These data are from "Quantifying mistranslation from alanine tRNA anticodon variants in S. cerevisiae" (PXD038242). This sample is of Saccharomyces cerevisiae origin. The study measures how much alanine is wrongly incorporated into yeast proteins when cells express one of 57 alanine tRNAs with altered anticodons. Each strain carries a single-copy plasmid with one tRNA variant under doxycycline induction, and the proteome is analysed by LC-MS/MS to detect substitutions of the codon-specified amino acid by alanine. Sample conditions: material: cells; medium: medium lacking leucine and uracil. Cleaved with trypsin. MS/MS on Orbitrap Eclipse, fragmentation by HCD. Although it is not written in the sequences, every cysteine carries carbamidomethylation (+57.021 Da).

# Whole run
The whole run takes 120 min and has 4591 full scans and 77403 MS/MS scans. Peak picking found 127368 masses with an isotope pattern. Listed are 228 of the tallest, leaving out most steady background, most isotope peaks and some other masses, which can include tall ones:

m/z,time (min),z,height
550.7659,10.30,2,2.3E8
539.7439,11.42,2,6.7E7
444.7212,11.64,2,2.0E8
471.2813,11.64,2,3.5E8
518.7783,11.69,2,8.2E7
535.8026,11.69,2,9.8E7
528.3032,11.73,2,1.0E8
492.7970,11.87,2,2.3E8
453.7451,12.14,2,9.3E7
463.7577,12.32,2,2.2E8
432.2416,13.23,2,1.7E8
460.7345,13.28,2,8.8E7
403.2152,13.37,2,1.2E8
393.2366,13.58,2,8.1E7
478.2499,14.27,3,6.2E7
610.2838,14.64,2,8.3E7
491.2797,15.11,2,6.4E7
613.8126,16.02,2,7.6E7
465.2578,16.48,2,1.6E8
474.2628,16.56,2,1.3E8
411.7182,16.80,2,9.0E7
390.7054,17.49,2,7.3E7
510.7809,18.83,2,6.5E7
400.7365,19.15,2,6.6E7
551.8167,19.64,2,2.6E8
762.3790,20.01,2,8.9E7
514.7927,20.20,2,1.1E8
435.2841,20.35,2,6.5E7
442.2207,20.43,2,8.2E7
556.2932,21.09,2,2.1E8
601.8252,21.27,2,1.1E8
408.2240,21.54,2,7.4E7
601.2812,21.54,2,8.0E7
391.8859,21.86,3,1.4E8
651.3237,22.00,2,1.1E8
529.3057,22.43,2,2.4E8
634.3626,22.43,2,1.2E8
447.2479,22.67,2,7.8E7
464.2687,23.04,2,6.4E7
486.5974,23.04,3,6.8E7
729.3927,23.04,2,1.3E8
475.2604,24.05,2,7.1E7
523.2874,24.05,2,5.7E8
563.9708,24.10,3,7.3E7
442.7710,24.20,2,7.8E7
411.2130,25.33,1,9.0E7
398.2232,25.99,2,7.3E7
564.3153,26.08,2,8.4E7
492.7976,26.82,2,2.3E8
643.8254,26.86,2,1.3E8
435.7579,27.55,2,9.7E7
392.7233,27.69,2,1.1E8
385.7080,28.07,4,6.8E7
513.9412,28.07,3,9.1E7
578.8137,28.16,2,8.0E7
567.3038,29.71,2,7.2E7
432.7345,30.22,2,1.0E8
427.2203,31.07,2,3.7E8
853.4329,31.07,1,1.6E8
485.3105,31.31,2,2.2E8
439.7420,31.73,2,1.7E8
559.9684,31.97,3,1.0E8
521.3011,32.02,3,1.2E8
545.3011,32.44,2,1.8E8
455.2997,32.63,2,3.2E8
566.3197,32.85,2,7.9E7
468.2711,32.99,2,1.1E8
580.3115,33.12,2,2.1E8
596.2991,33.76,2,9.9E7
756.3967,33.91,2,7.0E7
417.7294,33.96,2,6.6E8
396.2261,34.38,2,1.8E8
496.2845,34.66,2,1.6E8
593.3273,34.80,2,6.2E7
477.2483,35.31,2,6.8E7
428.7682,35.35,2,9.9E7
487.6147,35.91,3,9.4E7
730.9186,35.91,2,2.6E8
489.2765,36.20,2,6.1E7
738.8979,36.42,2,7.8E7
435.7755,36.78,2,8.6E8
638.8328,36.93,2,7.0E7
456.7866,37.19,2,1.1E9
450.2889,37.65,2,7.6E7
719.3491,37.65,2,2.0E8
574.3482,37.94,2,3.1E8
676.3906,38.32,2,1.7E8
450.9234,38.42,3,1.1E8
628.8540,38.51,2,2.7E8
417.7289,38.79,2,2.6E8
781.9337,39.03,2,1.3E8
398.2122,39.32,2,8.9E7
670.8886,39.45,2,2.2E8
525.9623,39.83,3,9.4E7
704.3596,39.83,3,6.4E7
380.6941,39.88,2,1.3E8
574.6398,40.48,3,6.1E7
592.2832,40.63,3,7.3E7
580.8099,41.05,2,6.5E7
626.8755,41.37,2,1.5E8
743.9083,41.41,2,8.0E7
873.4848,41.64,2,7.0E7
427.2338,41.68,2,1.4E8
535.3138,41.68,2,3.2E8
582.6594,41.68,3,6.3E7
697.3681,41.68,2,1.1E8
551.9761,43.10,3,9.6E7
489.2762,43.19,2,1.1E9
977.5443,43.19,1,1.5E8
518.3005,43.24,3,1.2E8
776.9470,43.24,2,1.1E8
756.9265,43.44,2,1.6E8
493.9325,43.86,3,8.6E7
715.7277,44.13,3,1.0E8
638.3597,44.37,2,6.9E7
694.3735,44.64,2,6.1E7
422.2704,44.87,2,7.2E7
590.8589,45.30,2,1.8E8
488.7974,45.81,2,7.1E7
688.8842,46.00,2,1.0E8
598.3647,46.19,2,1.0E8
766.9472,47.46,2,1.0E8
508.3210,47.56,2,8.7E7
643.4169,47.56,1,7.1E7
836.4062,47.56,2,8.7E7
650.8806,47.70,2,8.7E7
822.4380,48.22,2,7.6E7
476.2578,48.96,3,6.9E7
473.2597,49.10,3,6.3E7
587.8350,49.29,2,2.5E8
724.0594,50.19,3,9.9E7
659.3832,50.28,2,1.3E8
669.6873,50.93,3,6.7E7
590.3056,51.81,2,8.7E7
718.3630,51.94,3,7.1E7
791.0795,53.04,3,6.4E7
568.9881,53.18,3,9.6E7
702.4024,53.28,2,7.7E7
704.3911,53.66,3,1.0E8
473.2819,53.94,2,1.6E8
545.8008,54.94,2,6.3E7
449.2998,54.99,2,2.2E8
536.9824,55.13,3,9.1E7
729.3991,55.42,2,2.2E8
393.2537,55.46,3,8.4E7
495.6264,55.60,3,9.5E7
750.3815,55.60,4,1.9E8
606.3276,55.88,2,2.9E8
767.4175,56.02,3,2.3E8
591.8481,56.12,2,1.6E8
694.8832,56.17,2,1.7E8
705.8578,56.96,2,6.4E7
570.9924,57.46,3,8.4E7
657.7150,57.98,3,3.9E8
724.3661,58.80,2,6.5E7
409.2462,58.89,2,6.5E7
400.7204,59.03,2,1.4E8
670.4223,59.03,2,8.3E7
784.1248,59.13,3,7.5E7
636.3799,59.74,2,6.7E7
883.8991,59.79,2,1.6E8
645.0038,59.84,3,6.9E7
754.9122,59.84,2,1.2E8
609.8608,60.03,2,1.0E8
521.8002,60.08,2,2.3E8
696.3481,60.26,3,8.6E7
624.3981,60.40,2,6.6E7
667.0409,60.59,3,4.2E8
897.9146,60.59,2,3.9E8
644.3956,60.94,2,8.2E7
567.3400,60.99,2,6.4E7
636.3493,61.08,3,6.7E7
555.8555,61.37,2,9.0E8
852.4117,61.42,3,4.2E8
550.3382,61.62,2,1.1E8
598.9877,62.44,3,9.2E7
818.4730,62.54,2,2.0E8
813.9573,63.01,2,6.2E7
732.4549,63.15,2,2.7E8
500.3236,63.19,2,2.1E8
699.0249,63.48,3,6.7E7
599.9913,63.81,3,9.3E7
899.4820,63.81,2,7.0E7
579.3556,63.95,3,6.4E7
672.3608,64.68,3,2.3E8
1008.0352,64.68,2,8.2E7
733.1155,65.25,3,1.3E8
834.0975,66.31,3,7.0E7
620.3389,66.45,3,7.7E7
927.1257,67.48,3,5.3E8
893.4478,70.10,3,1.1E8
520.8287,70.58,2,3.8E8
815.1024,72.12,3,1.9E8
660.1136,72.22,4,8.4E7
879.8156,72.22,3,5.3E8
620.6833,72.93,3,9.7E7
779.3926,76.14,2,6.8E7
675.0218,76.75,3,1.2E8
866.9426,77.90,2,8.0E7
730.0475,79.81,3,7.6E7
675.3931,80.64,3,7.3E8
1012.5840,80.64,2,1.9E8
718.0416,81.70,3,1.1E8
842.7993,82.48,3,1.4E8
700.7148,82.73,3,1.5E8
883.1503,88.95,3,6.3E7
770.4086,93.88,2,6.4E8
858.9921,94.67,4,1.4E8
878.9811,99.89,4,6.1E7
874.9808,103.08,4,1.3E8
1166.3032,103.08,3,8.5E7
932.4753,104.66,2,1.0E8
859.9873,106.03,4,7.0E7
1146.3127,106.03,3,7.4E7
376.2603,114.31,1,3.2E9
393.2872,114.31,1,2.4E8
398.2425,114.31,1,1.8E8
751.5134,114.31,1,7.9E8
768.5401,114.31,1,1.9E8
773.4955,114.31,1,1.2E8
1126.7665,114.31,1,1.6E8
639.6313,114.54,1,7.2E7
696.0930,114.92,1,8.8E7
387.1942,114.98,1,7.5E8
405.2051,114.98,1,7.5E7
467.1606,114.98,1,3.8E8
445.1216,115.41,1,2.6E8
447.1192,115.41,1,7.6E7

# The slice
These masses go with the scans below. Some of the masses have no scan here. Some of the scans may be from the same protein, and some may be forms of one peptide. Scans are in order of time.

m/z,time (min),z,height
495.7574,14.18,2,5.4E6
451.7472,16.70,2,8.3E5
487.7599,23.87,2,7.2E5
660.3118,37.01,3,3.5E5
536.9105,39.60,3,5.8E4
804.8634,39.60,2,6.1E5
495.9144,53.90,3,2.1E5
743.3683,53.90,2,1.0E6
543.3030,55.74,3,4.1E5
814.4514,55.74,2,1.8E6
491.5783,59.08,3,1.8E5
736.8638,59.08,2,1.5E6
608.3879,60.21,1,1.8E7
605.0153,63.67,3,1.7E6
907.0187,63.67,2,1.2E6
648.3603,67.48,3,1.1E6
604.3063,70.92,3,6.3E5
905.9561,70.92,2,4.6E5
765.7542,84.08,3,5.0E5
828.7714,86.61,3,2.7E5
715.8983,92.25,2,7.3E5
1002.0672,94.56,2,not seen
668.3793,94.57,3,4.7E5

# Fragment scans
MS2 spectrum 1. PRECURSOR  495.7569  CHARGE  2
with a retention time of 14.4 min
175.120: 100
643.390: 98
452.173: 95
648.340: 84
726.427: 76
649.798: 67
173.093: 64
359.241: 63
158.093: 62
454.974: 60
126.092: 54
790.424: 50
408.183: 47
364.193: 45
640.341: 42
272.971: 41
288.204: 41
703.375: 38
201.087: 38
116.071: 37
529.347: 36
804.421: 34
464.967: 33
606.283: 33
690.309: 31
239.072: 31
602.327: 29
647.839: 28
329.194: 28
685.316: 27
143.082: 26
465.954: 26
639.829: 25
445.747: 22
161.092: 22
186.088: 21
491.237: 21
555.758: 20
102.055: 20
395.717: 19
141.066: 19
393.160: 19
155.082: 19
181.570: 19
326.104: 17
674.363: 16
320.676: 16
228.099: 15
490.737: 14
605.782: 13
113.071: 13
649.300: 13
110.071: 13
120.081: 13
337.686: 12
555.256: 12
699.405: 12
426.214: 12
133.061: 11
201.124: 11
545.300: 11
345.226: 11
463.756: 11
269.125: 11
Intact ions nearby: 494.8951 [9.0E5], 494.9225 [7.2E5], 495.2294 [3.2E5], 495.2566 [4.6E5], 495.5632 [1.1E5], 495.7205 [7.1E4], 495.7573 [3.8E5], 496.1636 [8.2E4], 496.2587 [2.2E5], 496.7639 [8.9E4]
Leading candidate: AEM[+15.9949]NK[+42.0106]ALR - 99%
Source protein: tRNA (guanosine(18)-2'-O)-methyltransferase (TRM3, Q07527)
Peak assignments: 102.06 = imm(E) | 126.09 = imm(K(ac)-17) | 158.09 = y1-17 | 173.09 = a2 | 175.12 = y1 | 201.09 = b2 | 288.20 = y2 | 359.24 = y3 | 395.72 = y6^2 | 463.76 = precursor-64^2 | 529.35 = y4 | 643.39 = y5 | 726.43 = y6-64 | 790.42 = y6

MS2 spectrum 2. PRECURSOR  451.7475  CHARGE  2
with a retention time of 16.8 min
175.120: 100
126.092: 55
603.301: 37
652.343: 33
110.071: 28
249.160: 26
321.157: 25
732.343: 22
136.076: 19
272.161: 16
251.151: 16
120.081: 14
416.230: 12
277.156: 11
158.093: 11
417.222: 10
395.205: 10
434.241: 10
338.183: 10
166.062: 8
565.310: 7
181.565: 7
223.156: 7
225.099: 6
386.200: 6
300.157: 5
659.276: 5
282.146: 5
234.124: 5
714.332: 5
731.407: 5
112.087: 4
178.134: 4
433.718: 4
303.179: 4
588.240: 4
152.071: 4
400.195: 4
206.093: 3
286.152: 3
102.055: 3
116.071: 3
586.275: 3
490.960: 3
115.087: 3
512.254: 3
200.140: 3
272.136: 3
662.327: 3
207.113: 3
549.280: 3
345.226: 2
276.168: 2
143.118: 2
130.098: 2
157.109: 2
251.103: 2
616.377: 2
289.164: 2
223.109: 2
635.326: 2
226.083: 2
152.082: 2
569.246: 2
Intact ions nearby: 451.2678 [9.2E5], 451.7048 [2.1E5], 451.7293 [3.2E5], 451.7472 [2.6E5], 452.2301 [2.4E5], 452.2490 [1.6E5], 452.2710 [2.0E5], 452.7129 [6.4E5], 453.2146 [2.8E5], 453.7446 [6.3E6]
Leading candidate: LHSYLNR - 75%
Source protein: Glutathione synthetase GSH2 (GSH2, Q08220), if the peptide is right
Peak assignments: 110.07 = imm(H) | 112.09 = imm(R-17) | 136.08 = imm(Y) | 157.11 = y1-18 | 158.09 = y1-17 | 175.12 = y1 | 223.11 = int(SY-28) | 223.16 = a2 | 225.10 = int(HS) | 249.16 = int(YL-28) | 251.10 = int(SY) | 251.15 = b2 | 272.14 = y2-17 | 277.16 = int(YL) | 289.16 = y2 | 338.18 = b3 | 386.20 = y6-18^2 | 395.21 = y6^2 | 565.31 = y4 | 652.34 = y5

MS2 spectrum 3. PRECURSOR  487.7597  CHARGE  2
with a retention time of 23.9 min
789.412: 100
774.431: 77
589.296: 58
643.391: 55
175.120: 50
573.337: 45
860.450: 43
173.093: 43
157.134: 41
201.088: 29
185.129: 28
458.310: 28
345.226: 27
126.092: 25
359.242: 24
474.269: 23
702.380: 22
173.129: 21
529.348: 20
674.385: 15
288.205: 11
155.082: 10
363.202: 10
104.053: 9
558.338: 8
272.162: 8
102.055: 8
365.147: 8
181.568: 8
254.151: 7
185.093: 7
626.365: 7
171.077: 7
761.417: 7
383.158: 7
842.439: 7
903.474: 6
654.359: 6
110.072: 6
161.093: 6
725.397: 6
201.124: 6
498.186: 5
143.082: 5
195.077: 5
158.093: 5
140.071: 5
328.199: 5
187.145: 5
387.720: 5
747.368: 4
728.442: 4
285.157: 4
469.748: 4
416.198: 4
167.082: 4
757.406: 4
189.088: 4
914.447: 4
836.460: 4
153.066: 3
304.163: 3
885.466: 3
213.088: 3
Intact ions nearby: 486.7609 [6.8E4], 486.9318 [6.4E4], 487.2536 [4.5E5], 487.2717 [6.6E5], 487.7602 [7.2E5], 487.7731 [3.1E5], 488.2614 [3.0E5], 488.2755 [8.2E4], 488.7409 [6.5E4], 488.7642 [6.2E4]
Relative to scan 1, the neutral mass is about 15.99 Da lighter. The peaks in common include that scan's b2, y1, y2, y3, y4 and y5. Moved by the same mass, divided by the ion's charge: that scan's y6 to 774.43, y6^2 to 387.72.
Leading candidate: AEMNK[+42.0106]ALR - 99%
Source protein: tRNA (guanosine(18)-2'-O)-methyltransferase (TRM3, Q07527)
Peak assignments: 102.06 = imm(E) | 104.05 = imm(M) | 126.09 = imm(K(ac)-17) | 158.09 = y1-17 | 173.09 = a2 | 175.12 = y1 | 201.09 = b2 | 288.21 = y2 | 359.24 = y3 | 387.72 = y6^2 | 416.20 = int(MNK[+42.0106]) | 529.35 = y4 | 626.37 = y5-17 | 643.39 = y5 | 757.41 = y6-17 | 774.43 = y6 | 885.47 = y7-18 | 903.47 = y7

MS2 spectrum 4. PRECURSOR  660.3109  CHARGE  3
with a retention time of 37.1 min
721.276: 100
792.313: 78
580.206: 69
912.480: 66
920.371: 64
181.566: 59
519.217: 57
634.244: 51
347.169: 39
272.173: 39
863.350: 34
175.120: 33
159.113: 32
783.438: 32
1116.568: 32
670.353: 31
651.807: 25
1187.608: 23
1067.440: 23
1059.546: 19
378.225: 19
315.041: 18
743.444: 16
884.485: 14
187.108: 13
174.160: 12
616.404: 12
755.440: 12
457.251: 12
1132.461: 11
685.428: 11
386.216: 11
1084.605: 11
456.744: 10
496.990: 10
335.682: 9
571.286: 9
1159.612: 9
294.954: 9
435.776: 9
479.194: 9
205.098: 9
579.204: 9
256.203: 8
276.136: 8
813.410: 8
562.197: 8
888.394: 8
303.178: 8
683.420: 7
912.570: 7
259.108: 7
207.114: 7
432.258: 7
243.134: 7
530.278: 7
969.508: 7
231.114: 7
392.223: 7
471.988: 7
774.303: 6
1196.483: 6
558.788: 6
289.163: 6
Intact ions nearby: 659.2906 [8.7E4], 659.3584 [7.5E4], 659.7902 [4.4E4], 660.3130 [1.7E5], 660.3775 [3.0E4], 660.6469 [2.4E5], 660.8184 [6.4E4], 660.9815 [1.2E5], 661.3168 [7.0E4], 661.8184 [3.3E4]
Leading candidate: VDREK[+42.0106]IEFGAASDGDGDR - 99%
Source protein: Phosphoglucomutase 2 (PGM2, P37012)
Peak assignments: 175.12 = y1 | 187.11 = a2 | 205.10 = int(FG) | 243.13 = int(IE) | 276.14 = int(FGA) | 335.68 = b5^2 | 347.17 = y3 | 392.22 = b6^2 | 456.74 = b7^2 | 519.22 = y5 | 530.28 = b8^2 | 558.79 = b9^2 | 571.29 = int(DREK[+42.0106]) | 634.24 = y6 | 670.35 = b5 | 721.28 = y7 | 755.44 = a6 | 774.30 = y8-18 | 783.44 = b6 | 792.31 = y8 | 863.35 = y9 | 884.49 = a7 | 912.48 = b7 | 920.37 = y10 | 1059.55 = b8 | 1067.44 = y11 | 1116.57 = b9 | 1159.61 = a10 | 1187.61 = b10 | 1196.48 = y12

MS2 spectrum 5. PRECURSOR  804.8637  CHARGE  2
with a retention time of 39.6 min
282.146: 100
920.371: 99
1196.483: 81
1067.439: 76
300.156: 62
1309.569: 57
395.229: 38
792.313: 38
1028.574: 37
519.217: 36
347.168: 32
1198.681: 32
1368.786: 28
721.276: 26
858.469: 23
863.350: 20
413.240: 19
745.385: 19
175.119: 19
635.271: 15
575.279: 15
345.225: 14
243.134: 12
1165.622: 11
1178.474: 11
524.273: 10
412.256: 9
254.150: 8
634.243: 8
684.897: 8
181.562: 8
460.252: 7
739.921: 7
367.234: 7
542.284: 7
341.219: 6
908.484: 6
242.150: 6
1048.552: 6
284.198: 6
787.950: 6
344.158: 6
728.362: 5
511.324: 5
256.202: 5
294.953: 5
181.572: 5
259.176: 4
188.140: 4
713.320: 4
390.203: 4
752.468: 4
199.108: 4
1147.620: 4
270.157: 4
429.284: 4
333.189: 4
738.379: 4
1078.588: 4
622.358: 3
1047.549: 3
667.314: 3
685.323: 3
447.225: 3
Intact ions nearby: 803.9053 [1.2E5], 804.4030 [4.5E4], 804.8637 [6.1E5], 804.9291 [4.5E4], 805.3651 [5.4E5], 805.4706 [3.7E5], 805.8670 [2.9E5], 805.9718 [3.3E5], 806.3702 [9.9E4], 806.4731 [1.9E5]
Compared with scan 4, this peptide measures about 370.20 Da lighter. Recurring here: that scan's y5, y6, y7, y8, y9, y10, y11 and y12. Shifted by that mass: that scan's b5 to 300.16 (b2 here), b6 to 413.24 (b3 here), b7 to 542.28 (b4 here).
Leading candidate: EK[+42.0106]IEFGAASDGDGDR - 99%
Source protein: Phosphoglucomutase 2 (PGM2, P37012)
Peak assignments: 175.12 = y1 | 243.13 = int(IE) | 256.20 = int(K[+42.0106]I-28) | 282.15 = b2-18 | 284.20 = int(K[+42.0106]I) | 300.16 = b2 | 347.17 = y3 | 390.20 = int(IEF) | 395.23 = b3-18 | 413.24 = b3 | 447.23 = int(IEFG) | 519.22 = y5 | 524.27 = b4-18 | 542.28 = b4 | 634.24 = y6 | 721.28 = y7 | 728.36 = b6-18 | 792.31 = y8 | 863.35 = y9 | 920.37 = y10 | 1067.44 = y11 | 1178.47 = y12-18 | 1196.48 = y12 | 1309.57 = y13

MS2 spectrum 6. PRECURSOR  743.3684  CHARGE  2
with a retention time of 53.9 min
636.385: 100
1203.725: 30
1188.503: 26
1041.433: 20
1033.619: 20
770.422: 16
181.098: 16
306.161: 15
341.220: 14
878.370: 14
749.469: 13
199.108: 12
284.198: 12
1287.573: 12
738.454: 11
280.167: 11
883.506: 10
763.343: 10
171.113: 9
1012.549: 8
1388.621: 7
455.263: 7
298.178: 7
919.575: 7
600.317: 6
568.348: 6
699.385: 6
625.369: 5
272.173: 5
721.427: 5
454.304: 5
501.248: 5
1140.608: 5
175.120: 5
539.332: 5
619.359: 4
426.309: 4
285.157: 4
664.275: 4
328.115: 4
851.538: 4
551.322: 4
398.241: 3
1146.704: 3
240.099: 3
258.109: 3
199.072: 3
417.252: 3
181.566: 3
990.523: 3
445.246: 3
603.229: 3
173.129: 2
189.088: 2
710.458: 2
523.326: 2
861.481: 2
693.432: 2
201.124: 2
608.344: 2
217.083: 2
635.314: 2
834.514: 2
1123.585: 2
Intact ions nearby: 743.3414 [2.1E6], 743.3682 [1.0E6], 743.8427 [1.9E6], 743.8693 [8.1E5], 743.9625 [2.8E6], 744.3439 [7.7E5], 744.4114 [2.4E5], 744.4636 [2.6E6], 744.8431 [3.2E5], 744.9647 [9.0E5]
Leading candidate: DTEQEIAVVYYR - 90%
Source protein: Glutathione synthetase GSH2 (GSH2, Q08220)
Peak assignments: 175.12 = y1 | 189.09 = a2 | 199.07 = b2-18 | 217.08 = b2 | 328.12 = b3-18 | 501.25 = y3 | 600.32 = y4 | 603.23 = b5 | 699.39 = y5 | 770.42 = y6 | 883.51 = y7 | 1012.55 = y8 | 1123.59 = y9-17 | 1140.61 = y9

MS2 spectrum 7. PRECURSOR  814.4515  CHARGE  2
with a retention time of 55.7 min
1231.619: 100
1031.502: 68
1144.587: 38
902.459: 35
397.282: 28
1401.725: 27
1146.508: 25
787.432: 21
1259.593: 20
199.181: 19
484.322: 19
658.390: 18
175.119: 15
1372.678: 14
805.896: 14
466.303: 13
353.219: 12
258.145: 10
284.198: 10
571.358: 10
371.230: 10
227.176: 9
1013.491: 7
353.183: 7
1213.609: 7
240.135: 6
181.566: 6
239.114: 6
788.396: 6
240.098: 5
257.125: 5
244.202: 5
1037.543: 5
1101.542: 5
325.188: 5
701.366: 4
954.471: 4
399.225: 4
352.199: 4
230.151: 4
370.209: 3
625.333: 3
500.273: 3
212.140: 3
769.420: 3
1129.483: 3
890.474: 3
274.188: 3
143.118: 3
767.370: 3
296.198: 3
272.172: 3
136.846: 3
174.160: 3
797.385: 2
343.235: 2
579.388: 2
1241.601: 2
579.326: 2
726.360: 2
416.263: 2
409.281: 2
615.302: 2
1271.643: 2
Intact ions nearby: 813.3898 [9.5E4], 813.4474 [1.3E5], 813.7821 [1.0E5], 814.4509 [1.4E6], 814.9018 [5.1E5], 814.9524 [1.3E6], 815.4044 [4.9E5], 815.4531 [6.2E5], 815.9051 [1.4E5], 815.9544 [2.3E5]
Leading candidate: ILK[+42.0106]SIEDESSPLVR - 99%
Source protein: tRNA (guanosine(18)-2'-O)-methyltransferase (TRM3, Q07527)
Peak assignments: 143.12 = imm(K(ac)) | 175.12 = y1 | 199.18 = a2 | 227.18 = b2 | 230.15 = int(K[+42.0106]S-28) | 240.14 = int(K[+42.0106]S-18) | 258.15 = int(K[+42.0106]S) | 274.19 = y2 | 284.20 = int(LK[+42.0106]) | 353.22 = int(LK[+42.0106]S-18) | 371.23 = int(LK[+42.0106]S) | 397.28 = b3 | 466.30 = b4-18 | 500.27 = int(K[+42.0106]SIE) | 571.36 = y5 | 579.39 = b5-18 | 658.39 = y6 | 701.37 = y12^2 | 769.42 = y7-18 | 787.43 = y7 | 902.46 = y8 | 1013.49 = y9-18 | 1031.50 = y9 | 1213.61 = y11-18 | 1231.62 = y11 | 1401.73 = y12
Likely also present: QQIINEDYSSYLR (2+, m/z 814.90): 257.13 = b2 | 370.21 = b3 | 625.33 = y5 | 788.40 = y6 | 1146.51 = y9 | 1259.59 = y10 | 1372.68 = y11

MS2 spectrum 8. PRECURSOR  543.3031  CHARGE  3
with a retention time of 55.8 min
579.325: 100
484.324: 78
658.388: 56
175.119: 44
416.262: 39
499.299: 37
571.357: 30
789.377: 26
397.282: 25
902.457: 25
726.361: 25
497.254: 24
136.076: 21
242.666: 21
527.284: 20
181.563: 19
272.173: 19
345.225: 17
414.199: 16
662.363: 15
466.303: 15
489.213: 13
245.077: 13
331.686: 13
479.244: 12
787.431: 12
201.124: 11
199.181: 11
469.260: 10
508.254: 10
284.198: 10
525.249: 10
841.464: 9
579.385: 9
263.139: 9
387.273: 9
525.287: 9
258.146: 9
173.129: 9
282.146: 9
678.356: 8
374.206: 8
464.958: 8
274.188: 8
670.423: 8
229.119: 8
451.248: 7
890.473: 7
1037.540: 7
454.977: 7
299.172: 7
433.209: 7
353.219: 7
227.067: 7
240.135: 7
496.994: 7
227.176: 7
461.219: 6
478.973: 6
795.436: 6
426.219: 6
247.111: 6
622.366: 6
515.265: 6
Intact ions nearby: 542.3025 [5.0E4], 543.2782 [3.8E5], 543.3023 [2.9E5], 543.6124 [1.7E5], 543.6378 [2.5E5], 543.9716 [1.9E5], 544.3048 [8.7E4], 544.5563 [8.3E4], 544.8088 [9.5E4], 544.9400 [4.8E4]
Same neutral mass as scan 7, in a different charge state and at about the same time. Recurring here: scan 7's b2, b3, y1, y2, y5, y6, y7 and y8.
Leading candidate: ILK[+42.0106]SIEDESSPLVR - 98%
Source protein: tRNA (guanosine(18)-2'-O)-methyltransferase (TRM3, Q07527)
Peak assignments: 175.12 = y1 | 199.18 = a2 | 227.18 = b2 | 242.67 = y4^2 | 274.19 = y2 | 387.27 = y3 | 397.28 = b3 | 466.30 = b4-18 | 484.32 = y4 | 571.36 = y5 | 579.39 = b5-18 | 658.39 = y6 | 787.43 = y7 | 841.46 = b7 | 902.46 = y8

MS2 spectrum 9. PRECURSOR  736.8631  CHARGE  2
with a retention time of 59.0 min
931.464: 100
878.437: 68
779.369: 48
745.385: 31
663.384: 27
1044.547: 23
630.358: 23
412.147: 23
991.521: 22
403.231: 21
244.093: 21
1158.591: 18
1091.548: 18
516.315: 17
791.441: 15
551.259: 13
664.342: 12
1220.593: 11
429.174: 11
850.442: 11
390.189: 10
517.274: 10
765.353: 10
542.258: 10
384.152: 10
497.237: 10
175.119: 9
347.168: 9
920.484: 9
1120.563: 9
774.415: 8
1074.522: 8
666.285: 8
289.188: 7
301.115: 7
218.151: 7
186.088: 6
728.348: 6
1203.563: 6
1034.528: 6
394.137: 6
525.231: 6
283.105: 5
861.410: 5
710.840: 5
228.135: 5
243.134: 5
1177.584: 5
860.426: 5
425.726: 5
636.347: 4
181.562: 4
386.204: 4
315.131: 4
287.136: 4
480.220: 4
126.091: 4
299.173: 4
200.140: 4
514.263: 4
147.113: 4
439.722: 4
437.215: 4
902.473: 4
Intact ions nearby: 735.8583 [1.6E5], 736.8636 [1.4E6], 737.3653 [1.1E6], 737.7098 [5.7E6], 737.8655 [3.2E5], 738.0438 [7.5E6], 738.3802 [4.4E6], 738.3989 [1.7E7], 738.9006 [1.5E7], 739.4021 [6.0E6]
Leading candidate: AGDANIWDLK[+42.0106]GDR - 99%
Source protein: tRNA (guanosine(18)-2'-O)-methyltransferase (TRM3, Q07527)
Peak assignments: 126.09 = imm(K(ac)-17) | 175.12 = y1 | 244.09 = b3 | 287.14 = a4 | 299.17 = int(ANI) | 301.12 = int(DAN) | 315.13 = b4 | 347.17 = y3 | 412.15 = b5-17 | 429.17 = b5 | 514.26 = y8-17^2 | 517.27 = y4 | 525.23 = b6-17 | 542.26 = b6 | 630.36 = y5 | 745.39 = y6 | 931.46 = y7 | 1044.55 = y8 | 1158.59 = y9

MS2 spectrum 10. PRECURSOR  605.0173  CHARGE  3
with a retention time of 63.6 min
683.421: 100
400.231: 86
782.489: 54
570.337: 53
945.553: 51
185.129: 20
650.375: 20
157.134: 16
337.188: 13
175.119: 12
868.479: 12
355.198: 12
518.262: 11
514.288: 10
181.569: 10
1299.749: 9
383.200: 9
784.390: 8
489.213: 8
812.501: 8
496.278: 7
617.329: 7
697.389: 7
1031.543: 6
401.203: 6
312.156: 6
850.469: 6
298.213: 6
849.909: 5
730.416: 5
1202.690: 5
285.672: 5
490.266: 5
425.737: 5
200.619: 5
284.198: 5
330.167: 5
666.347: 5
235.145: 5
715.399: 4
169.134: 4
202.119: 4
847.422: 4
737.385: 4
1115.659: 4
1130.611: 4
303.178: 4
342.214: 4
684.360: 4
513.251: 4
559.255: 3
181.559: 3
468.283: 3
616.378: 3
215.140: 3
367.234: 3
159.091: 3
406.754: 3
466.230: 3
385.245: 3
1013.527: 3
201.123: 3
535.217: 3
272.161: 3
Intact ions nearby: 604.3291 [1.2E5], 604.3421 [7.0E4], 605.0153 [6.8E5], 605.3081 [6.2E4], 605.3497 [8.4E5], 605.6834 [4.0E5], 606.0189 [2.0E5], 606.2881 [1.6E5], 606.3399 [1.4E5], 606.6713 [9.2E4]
Leading candidate: LALSEPSK[+42.0106]YVLK[+42.0106]PQR - 90%
Source protein: Glutathione synthetase GSH2 (GSH2, Q08220)
Peak assignments: 157.13 = a2 | 175.12 = y1 | 185.13 = b2 | 200.62 = y3^2 | 201.12 = int(LS) | 272.16 = int(ALS) | 284.20 = int(LK[+42.0106]) | 285.67 = y4^2 | 298.21 = b3 | 303.18 = y2 | 312.16 = int(LSE-18) | 330.17 = int(LSE) | 337.19 = int(PSK[+42.0106]-18) | 342.21 = y5^2 | 355.20 = int(PSK[+42.0106]) | 367.23 = b4-18 | 383.20 = y3-17 | 385.25 = b4 | 400.23 = y3 | 401.20 = int(ALSE) | 425.74 = b8-18^2 | 496.28 = b5-18 | 514.29 = b5 | 518.26 = int(PSK[+42.0106]Y) | 570.34 = y4 | 617.33 = int(PSK[+42.0106]YV) | 650.38 = y10^2 | 683.42 = y5 | 730.42 = int(PSK[+42.0106]YVL) | 782.49 = y6 | 850.47 = y14^2 | 868.48 = b8 | 945.55 = y7 | 1013.53 = b9-18 | 1031.54 = b9 | 1115.66 = y8 | 1130.61 = b10 | 1202.69 = y9 | 1299.75 = y10

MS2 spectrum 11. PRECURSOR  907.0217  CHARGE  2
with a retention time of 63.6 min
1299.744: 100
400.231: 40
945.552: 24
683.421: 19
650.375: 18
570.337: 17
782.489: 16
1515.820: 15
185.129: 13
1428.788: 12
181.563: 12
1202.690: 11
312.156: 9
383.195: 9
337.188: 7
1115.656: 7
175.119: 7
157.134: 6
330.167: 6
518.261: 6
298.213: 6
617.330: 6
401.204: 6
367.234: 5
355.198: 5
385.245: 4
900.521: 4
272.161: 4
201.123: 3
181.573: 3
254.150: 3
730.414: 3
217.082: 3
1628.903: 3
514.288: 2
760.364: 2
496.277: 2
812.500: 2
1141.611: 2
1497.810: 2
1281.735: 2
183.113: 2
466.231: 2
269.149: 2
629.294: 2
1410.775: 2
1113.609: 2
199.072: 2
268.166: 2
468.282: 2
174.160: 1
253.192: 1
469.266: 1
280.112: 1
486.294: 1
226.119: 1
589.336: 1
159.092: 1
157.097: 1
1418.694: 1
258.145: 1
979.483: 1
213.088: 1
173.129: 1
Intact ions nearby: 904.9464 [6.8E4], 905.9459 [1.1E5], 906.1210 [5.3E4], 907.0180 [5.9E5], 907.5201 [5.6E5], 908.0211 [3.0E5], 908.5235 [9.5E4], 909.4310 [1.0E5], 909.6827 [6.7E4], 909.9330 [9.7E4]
The same neutral mass as scan 10, in a different charge state and at about the same time. Shared peaks include scan 10's y4, y5, y6, y7, y8, y9, y10 and y10^2.
Leading candidate: LALSEPSK[+42.0106]YVLK[+42.0106]PQR - 90%
Source protein: Glutathione synthetase GSH2 (GSH2, Q08220)
Peak assignments: 157.13 = a2 | 173.13 = int(LS-28) | 175.12 = y1 | 183.11 = int(LS-18) | 185.13 = b2 | 199.07 = int(SE-18) | 201.12 = int(LS) | 217.08 = int(SE) | 226.12 = int(PQ) | 254.15 = int(ALS-18) | 258.15 = int(SK[+42.0106]) | 268.17 = int(K[+42.0106]P) | 272.16 = int(ALS) | 298.21 = b3 | 312.16 = int(LSE-18) | 330.17 = int(LSE) | 337.19 = int(PSK[+42.0106]-18) | 355.20 = int(PSK[+42.0106]) | 367.23 = b4-18 | 385.25 = b4 | 400.23 = y3 | 401.20 = int(ALSE) | 486.29 = a5 | 496.28 = b5-18 | 514.29 = b5 | 518.26 = int(PSK[+42.0106]Y) | 570.34 = y4 | 617.33 = int(PSK[+42.0106]YV) | 650.38 = y10^2 | 683.42 = y5 | 730.41 = int(PSK[+42.0106]YVL) | 782.49 = y6 | 945.55 = y7 | 1115.66 = y8 | 1202.69 = y9 | 1281.74 = y10-18 | 1299.74 = y10 | 1410.78 = y11-18 | 1428.79 = y11 | 1497.81 = y12-18 | 1515.82 = y12 | 1628.90 = y13

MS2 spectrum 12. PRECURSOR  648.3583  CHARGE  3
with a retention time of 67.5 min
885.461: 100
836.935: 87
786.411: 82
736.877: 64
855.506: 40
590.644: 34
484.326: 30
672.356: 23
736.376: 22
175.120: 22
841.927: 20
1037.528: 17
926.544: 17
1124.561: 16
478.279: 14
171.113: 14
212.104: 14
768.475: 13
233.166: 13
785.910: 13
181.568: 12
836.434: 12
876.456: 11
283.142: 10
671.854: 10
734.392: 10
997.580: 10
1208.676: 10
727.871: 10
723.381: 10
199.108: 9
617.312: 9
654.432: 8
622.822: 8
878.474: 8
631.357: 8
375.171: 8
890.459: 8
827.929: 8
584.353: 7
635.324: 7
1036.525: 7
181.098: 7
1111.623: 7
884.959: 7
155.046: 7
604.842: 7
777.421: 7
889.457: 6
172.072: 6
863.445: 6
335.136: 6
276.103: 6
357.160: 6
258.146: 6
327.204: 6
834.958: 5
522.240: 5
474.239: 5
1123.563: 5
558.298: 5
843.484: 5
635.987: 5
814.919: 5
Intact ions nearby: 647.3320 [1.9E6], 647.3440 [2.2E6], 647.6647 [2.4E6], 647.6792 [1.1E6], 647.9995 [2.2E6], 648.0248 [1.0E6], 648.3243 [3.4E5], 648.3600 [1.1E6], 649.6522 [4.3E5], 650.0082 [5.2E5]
Leading candidate: FICTLVPNAASNK[+42.0106]PLVR at M+1 - 99%
Source protein: tRNA (guanosine(18)-2'-O)-methyltransferase (TRM3, Q07527)
Peak assignments: 175.12 = y1 | 233.17 = a2 | 283.14 = int(PNA) | 357.16 = int(ICT-18) | 375.17 = int(ICT) | 474.24 = int(CTLV) | 484.33 = y4 | 522.24 = b4 | 604.84 = y11^2 | 617.31 = b5-18 | 635.32 = b5 | 654.43 = y5 | 734.39 = b6 | 768.48 = y6 | 855.51 = y7 | 926.54 = y8 | 997.58 = y9 | 1111.62 = y10 | 1208.68 = y11

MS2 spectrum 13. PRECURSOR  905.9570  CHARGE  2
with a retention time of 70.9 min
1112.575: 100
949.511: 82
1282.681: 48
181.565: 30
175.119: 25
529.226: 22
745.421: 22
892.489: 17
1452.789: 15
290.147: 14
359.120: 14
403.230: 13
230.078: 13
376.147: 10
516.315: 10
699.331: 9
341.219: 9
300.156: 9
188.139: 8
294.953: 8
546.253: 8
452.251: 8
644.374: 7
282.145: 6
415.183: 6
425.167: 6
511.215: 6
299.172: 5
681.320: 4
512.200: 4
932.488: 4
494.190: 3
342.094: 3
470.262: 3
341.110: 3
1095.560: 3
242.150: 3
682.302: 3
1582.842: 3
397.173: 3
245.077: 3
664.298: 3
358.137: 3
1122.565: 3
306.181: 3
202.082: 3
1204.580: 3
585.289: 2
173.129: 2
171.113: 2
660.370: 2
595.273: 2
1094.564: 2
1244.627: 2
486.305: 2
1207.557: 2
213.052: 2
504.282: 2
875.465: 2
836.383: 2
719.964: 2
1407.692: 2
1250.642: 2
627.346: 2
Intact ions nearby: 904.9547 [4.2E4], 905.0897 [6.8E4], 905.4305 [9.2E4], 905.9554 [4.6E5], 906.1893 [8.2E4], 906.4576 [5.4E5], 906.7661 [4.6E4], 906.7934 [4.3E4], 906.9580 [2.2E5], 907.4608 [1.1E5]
Leading candidate: NDEK[+42.0106]K[+42.0106]YGFTQLLDR - 90%
Source protein: tRNA (guanosine(18)-2'-O)-methyltransferase (TRM3, Q07527)
Peak assignments: 175.12 = y1 | 202.08 = a2 | 213.05 = b2-17 | 230.08 = b2 | 242.15 = int(QL) | 245.08 = int(DE) | 282.15 = int(EK[+42.0106]-18) | 290.15 = y2 | 300.16 = int(EK[+42.0106]) | 341.11 = b3-18 | 341.22 = int(K[+42.0106]K[+42.0106]) | 342.09 = b3-17 | 359.12 = b3 | 397.17 = int(DEK[+42.0106]-18) | 403.23 = y3 | 415.18 = int(DEK[+42.0106]) | 452.25 = int(EK[+42.0106]K[+42.0106]-18) | 470.26 = int(EK[+42.0106]K[+42.0106]) | 504.28 = int(K[+42.0106]K[+42.0106]Y) | 511.22 = b4-18 | 512.20 = b4-17 | 516.32 = y4 | 529.23 = b4 | 585.29 = int(DEK[+42.0106]K[+42.0106]) | 627.35 = y5-17 | 644.37 = y5 | 681.32 = b5-18 | 682.30 = b5-17 | 699.33 = b5 | 745.42 = y6 | 875.47 = y7-17 | 892.49 = y7 | 932.49 = y8-17 | 949.51 = y8 | 1094.56 = y9-18 | 1095.56 = y9-18 13C | 1112.58 = y9 | 1282.68 = y10 | 1452.79 = y11

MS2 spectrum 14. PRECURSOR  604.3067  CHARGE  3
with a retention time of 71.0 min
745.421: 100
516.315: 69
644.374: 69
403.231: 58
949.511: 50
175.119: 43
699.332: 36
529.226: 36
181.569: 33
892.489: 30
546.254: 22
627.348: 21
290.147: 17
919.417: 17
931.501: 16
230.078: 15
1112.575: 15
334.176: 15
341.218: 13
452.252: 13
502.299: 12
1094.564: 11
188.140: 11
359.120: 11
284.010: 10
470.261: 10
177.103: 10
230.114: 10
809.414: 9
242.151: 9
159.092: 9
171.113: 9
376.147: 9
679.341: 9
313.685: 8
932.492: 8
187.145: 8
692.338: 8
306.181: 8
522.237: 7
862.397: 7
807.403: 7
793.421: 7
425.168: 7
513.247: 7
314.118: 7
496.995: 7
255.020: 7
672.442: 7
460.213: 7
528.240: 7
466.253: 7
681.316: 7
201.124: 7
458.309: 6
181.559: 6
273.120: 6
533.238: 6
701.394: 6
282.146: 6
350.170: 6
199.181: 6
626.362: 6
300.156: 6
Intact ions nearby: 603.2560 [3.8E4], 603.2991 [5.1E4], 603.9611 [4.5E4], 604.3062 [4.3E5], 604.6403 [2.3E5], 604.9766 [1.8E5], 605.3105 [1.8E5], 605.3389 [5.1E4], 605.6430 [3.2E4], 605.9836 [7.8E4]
Same neutral mass as scan 13, in a different charge state and at about the same time. Shared peaks include scan 13's y2, y3, y4, y5, y6, y7, y8 and y9.
Leading candidate: NDEK[+42.0106]K[+42.0106]YGFTQLLDR - 90%
Source protein: tRNA (guanosine(18)-2'-O)-methyltransferase (TRM3, Q07527)
Peak assignments: 175.12 = y1 | 230.08 = b2 | 230.11 = int(TQ) | 242.15 = int(QL) | 273.12 = y2-17 | 282.15 = int(EK[+42.0106]-18) | 290.15 = y2 | 300.16 = int(EK[+42.0106]) | 306.18 = int(K[+42.0106]Y-28) | 313.69 = y5-18^2 | 334.18 = int(K[+42.0106]Y) | 341.22 = int(K[+42.0106]K[+42.0106]) | 350.17 = b5^2 | 359.12 = b3 | 403.23 = y3 | 452.25 = int(EK[+42.0106]K[+42.0106]-18) | 460.21 = b7^2 | 466.25 = y8-18^2 | 470.26 = int(EK[+42.0106]K[+42.0106]) | 516.32 = y4 | 529.23 = b4 | 626.36 = y5-18 | 627.35 = y5-17 | 644.37 = y5 | 681.32 = b5-18 | 699.33 = b5 | 745.42 = y6 | 862.40 = b6 | 892.49 = y7 | 919.42 = b7 | 931.50 = y8-18 | 932.49 = y8-17 | 949.51 = y8 | 1094.56 = y9-18 | 1112.58 = y9

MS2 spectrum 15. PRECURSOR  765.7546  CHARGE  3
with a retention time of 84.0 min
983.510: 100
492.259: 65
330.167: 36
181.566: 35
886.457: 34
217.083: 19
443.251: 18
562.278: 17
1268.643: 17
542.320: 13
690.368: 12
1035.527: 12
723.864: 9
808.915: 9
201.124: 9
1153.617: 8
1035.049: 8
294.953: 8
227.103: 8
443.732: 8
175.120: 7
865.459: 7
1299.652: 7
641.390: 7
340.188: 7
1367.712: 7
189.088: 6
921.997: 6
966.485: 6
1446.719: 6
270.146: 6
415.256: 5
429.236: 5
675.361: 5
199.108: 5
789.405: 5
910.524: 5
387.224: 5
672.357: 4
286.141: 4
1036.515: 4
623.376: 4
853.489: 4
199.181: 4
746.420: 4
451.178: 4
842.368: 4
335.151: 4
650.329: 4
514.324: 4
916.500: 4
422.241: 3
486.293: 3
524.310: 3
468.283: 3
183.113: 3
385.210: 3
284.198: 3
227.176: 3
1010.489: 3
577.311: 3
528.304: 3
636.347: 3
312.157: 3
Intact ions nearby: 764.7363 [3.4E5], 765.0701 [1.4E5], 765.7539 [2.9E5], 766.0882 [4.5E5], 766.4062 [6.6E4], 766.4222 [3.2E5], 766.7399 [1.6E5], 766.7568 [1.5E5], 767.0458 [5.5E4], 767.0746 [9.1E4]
Leading candidate: SELIVVSSLVDK[+42.0106]PPNLGGICR - 99%
Source protein: tRNA (guanosine(18)-2'-O)-methyltransferase (TRM3, Q07527)
Peak assignments: 175.12 = y1 | 183.11 = int(SL-18) | 189.09 = a2 | 199.18 = int(LI-28) | 201.12 = int(SL) | 217.08 = b2 | 227.18 = int(LI) | 286.14 = int(DK[+42.0106]) | 312.16 = b3-18 | 330.17 = b3 | 335.15 = y2 | 385.21 = int(VDK[+42.0106]) | 387.22 = int(VSSL) | 415.26 = a4 | 422.24 = int(PPNL) | 443.25 = b4 | 443.73 = y8^2 | 492.26 = y9^2 | 514.32 = a5 | 524.31 = b5-18 | 542.32 = b5 | 562.28 = y5 | 577.31 = y10^2 | 623.38 = b6-18 | 641.39 = b6 | 675.36 = y6 | 789.41 = y7 | 886.46 = y8 | 910.52 = b9-18 | 966.49 = y9-17 | 983.51 = y9 | 1153.62 = y10 | 1268.64 = y11 | 1367.71 = y12

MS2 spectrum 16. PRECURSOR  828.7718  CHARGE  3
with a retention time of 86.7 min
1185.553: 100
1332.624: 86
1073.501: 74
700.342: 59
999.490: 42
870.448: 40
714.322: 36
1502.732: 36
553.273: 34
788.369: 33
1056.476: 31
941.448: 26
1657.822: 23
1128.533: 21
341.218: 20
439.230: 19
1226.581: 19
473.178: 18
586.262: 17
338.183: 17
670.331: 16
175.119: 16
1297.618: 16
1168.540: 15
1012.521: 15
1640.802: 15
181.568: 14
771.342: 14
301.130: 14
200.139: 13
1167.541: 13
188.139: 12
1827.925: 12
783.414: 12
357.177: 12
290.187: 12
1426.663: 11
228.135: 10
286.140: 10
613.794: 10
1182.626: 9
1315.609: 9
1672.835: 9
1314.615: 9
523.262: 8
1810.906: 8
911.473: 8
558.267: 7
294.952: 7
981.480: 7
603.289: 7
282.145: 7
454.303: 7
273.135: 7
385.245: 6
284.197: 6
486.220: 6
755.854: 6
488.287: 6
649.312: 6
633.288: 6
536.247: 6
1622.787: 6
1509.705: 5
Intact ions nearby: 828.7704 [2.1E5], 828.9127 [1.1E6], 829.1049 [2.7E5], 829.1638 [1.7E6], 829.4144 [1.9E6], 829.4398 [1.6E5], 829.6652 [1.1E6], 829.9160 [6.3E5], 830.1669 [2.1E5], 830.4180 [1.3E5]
Leading candidate: NIIENLYSNAK[+42.0106]K[+42.0106]TQIFGQYR - 65%
Source protein: tRNA (guanosine(18)-2'-O)-methyltransferase (TRM3, Q07527), if the peptide is right
Peak assignments: 175.12 = y1 | 200.14 = a2 | 228.14 = b2 | 338.18 = y2 | 341.22 = b3 | 523.26 = y4 | 670.33 = y5 | 783.41 = y6 | 911.47 = y7 | 1012.52 = y8 | 1182.63 = y9

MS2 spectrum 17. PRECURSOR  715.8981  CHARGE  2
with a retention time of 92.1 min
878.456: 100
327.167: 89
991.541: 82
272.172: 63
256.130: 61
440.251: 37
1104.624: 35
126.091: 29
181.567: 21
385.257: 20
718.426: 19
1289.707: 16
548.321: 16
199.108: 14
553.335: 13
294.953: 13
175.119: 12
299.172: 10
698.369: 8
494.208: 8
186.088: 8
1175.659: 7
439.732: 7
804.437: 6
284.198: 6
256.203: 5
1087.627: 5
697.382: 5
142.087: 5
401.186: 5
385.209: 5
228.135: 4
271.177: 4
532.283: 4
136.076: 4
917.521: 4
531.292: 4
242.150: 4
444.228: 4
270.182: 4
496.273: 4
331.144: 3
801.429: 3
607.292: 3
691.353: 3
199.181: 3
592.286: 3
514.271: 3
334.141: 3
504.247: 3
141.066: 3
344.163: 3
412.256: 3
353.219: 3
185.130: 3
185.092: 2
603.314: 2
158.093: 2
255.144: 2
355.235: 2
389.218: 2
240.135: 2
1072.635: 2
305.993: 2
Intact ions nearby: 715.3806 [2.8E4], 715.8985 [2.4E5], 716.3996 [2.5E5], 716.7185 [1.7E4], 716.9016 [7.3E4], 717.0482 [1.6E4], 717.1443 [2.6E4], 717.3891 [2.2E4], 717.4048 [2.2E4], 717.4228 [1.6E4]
Leading candidate: [+42.0106]-VGGALICK[+42.0106]YLPR - 99%
Source protein: tRNA (guanosine(18)-2'-O)-methyltransferase (TRM3, Q07527)
Peak assignments: 126.09 = imm(K(ac)-17) | 136.08 = imm(Y) | 142.09 = b1 | 158.09 = y1-17 | 175.12 = y1 | 185.13 = int(AL) | 186.09 = int(GGA) | 199.11 = b2 | 228.14 = a3 | 242.15 = int(GAL) | 255.14 = y2-17 | 256.13 = b3 | 272.17 = y2 | 299.17 = a4 | 327.17 = b4 | 331.14 = int(CK[+42.0106]) | 355.24 = int(GALI) | 385.26 = y3 | 412.26 = a5 | 439.73 = y6^2 | 440.25 = b5 | 444.23 = int(ICK[+42.0106]) | 494.21 = int(CK[+42.0106]Y) | 496.27 = y7^2 | 531.29 = y4-17 | 548.32 = y4 | 553.34 = b6 | 607.29 = int(ICK[+42.0106]Y) | 718.43 = y5 | 878.46 = y6 | 991.54 = y7 | 1104.62 = y8 | 1175.66 = y9 | 1289.71 = y11

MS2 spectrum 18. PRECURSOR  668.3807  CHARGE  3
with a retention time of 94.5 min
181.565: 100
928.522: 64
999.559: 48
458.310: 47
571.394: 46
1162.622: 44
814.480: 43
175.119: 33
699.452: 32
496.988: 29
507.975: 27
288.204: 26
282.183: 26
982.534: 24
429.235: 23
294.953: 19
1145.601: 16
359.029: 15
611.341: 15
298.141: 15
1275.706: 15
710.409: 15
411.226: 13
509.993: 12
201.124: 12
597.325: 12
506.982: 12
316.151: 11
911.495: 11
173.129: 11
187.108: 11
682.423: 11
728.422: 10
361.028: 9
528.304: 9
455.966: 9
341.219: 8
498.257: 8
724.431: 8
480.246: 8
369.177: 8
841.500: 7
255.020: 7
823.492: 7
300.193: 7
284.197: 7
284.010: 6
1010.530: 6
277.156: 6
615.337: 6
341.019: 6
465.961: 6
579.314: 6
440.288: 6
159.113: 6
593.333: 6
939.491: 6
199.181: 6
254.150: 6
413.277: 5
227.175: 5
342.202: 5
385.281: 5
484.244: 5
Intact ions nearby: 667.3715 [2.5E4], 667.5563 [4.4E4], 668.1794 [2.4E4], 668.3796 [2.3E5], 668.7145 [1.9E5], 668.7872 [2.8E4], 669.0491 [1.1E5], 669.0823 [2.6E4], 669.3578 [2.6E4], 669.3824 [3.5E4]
Leading candidate: VSIIDSILYANDQLK[+42.0106]IR - 99%
Source protein: tRNA (guanosine(18)-2'-O)-methyltransferase (TRM3, Q07527)
Peak assignments: 159.11 = a2 | 173.13 = int(SI-28) | 175.12 = y1 | 187.11 = b2 | 199.18 = int(II-28) | 201.12 = int(SI) | 227.18 = int(II) | 277.16 = int(LY) | 282.18 = b3-18 | 284.20 = int(LK[+42.0106]) | 288.20 = y2 | 298.14 = int(IDS-18) | 300.19 = b3 | 316.15 = int(IDS) | 342.20 = int(IID) | 385.28 = a4 | 413.28 = b4 | 429.24 = int(SIID) | 458.31 = y3 | 528.30 = b5 | 571.39 = y4 | 597.33 = b6-18 | 615.34 = b6 | 682.42 = y5-17 | 699.45 = y5 | 710.41 = b7-18 | 728.42 = b7 | 814.48 = y6 | 823.49 = b8-18 | 841.50 = b8 | 911.50 = y7-17 | 928.52 = y7 | 982.53 = y8-17 | 999.56 = y8 | 1145.60 = y9-17 | 1162.62 = y9 | 1275.71 = y10

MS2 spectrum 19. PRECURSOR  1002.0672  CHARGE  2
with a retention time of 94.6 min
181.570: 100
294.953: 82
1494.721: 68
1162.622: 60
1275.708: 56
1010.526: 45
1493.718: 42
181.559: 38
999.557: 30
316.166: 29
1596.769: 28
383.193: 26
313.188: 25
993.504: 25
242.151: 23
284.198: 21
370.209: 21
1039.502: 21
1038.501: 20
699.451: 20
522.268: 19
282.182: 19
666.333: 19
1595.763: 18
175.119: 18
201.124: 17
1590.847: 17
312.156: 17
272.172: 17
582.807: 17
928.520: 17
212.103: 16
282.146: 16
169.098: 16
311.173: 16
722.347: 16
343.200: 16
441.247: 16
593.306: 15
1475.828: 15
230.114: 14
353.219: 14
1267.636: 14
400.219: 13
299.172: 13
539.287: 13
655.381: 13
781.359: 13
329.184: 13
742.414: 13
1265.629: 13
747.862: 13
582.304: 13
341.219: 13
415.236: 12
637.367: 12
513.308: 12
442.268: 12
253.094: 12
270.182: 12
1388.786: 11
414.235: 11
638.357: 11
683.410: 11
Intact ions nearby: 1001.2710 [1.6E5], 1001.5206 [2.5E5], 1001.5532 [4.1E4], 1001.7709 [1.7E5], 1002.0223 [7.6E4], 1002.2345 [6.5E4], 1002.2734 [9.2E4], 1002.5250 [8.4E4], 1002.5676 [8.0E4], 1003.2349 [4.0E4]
The same neutral mass as scan 18, in a different charge state and at about the same time. The peaks in common include that scan's y1, y5, y7, y8, y9 and y10.
Leading candidate: VSIIDSILYANDQLK[+42.0106]IR - 99%
Source protein: tRNA (guanosine(18)-2'-O)-methyltransferase (TRM3, Q07527)
Peak assignments: 169.10 = b2-18 | 175.12 = y1 | 282.18 = b3-18 | 638.36 = y10^2 | 699.45 = y5 | 928.52 = y7 | 999.56 = y8 | 1162.62 = y9 | 1275.71 = y10 | 1388.79 = y11 | 1475.83 = y12 | 1590.85 = y13

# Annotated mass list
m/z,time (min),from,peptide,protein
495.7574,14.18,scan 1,AEM[+15.9949]NK[+42.0106]ALR,TRM3
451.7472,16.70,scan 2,LHSYLNR (uncertain),"GSH2, if the peptide is right"
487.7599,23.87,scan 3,AEMNK[+42.0106]ALR,TRM3
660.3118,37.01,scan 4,VDREK[+42.0106]IEFGAASDGDGDR,PGM2
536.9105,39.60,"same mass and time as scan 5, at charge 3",EK[+42.0106]IEFGAASDGDGDR,PGM2
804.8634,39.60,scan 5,EK[+42.0106]IEFGAASDGDGDR,PGM2
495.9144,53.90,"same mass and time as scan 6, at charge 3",DTEQEIAVVYYR,GSH2
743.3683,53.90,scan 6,DTEQEIAVVYYR,GSH2
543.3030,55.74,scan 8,ILK[+42.0106]SIEDESSPLVR,TRM3
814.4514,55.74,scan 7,ILK[+42.0106]SIEDESSPLVR,TRM3
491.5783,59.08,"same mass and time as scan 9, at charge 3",AGDANIWDLK[+42.0106]GDR,TRM3
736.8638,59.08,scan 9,AGDANIWDLK[+42.0106]GDR,TRM3
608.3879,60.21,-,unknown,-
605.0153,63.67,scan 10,LALSEPSK[+42.0106]YVLK[+42.0106]PQR,GSH2
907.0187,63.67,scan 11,LALSEPSK[+42.0106]YVLK[+42.0106]PQR,GSH2
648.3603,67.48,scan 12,FICTLVPNAASNK[+42.0106]PLVR at M+1,TRM3
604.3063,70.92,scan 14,NDEK[+42.0106]K[+42.0106]YGFTQLLDR,TRM3
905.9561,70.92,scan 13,NDEK[+42.0106]K[+42.0106]YGFTQLLDR,TRM3
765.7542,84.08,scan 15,SELIVVSSLVDK[+42.0106]PPNLGGICR,TRM3
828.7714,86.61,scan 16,NIIENLYSNAK[+42.0106]K[+42.0106]TQIFGQYR (uncertain),"TRM3, if the peptide is right"
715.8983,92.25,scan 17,[+42.0106]-VGGALICK[+42.0106]YLPR,TRM3
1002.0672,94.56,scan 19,VSIIDSILYANDQLK[+42.0106]IR,TRM3
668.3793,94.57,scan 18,VSIIDSILYANDQLK[+42.0106]IR,TRM3

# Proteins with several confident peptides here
- Scans 1, 3, 7, 8, 9, 12, 13, 14, 15, 17, 18 and 19: 8 peptides of tRNA (guanosine(18)-2'-O)-methyltransferase (TRM3, Q07527). These scans cover residues 2-13, 80-87, 965-981, 1034-1047, 1103-1133, 1178-1190 and 1284-1304 of its 1436 residues. Scan 16 may belong here too.
- Scans 4 and 5: 2 peptides of Phosphoglucomutase 2 (PGM2, P37012). These scans cover residues 278-295 of its 569 residues.
- Scans 6, 10 and 11: 2 peptides of Glutathione synthetase GSH2 (GSH2, Q08220). These scans cover residues 274-285 and 371-385 of its 491 residues. Scan 2 may belong here too.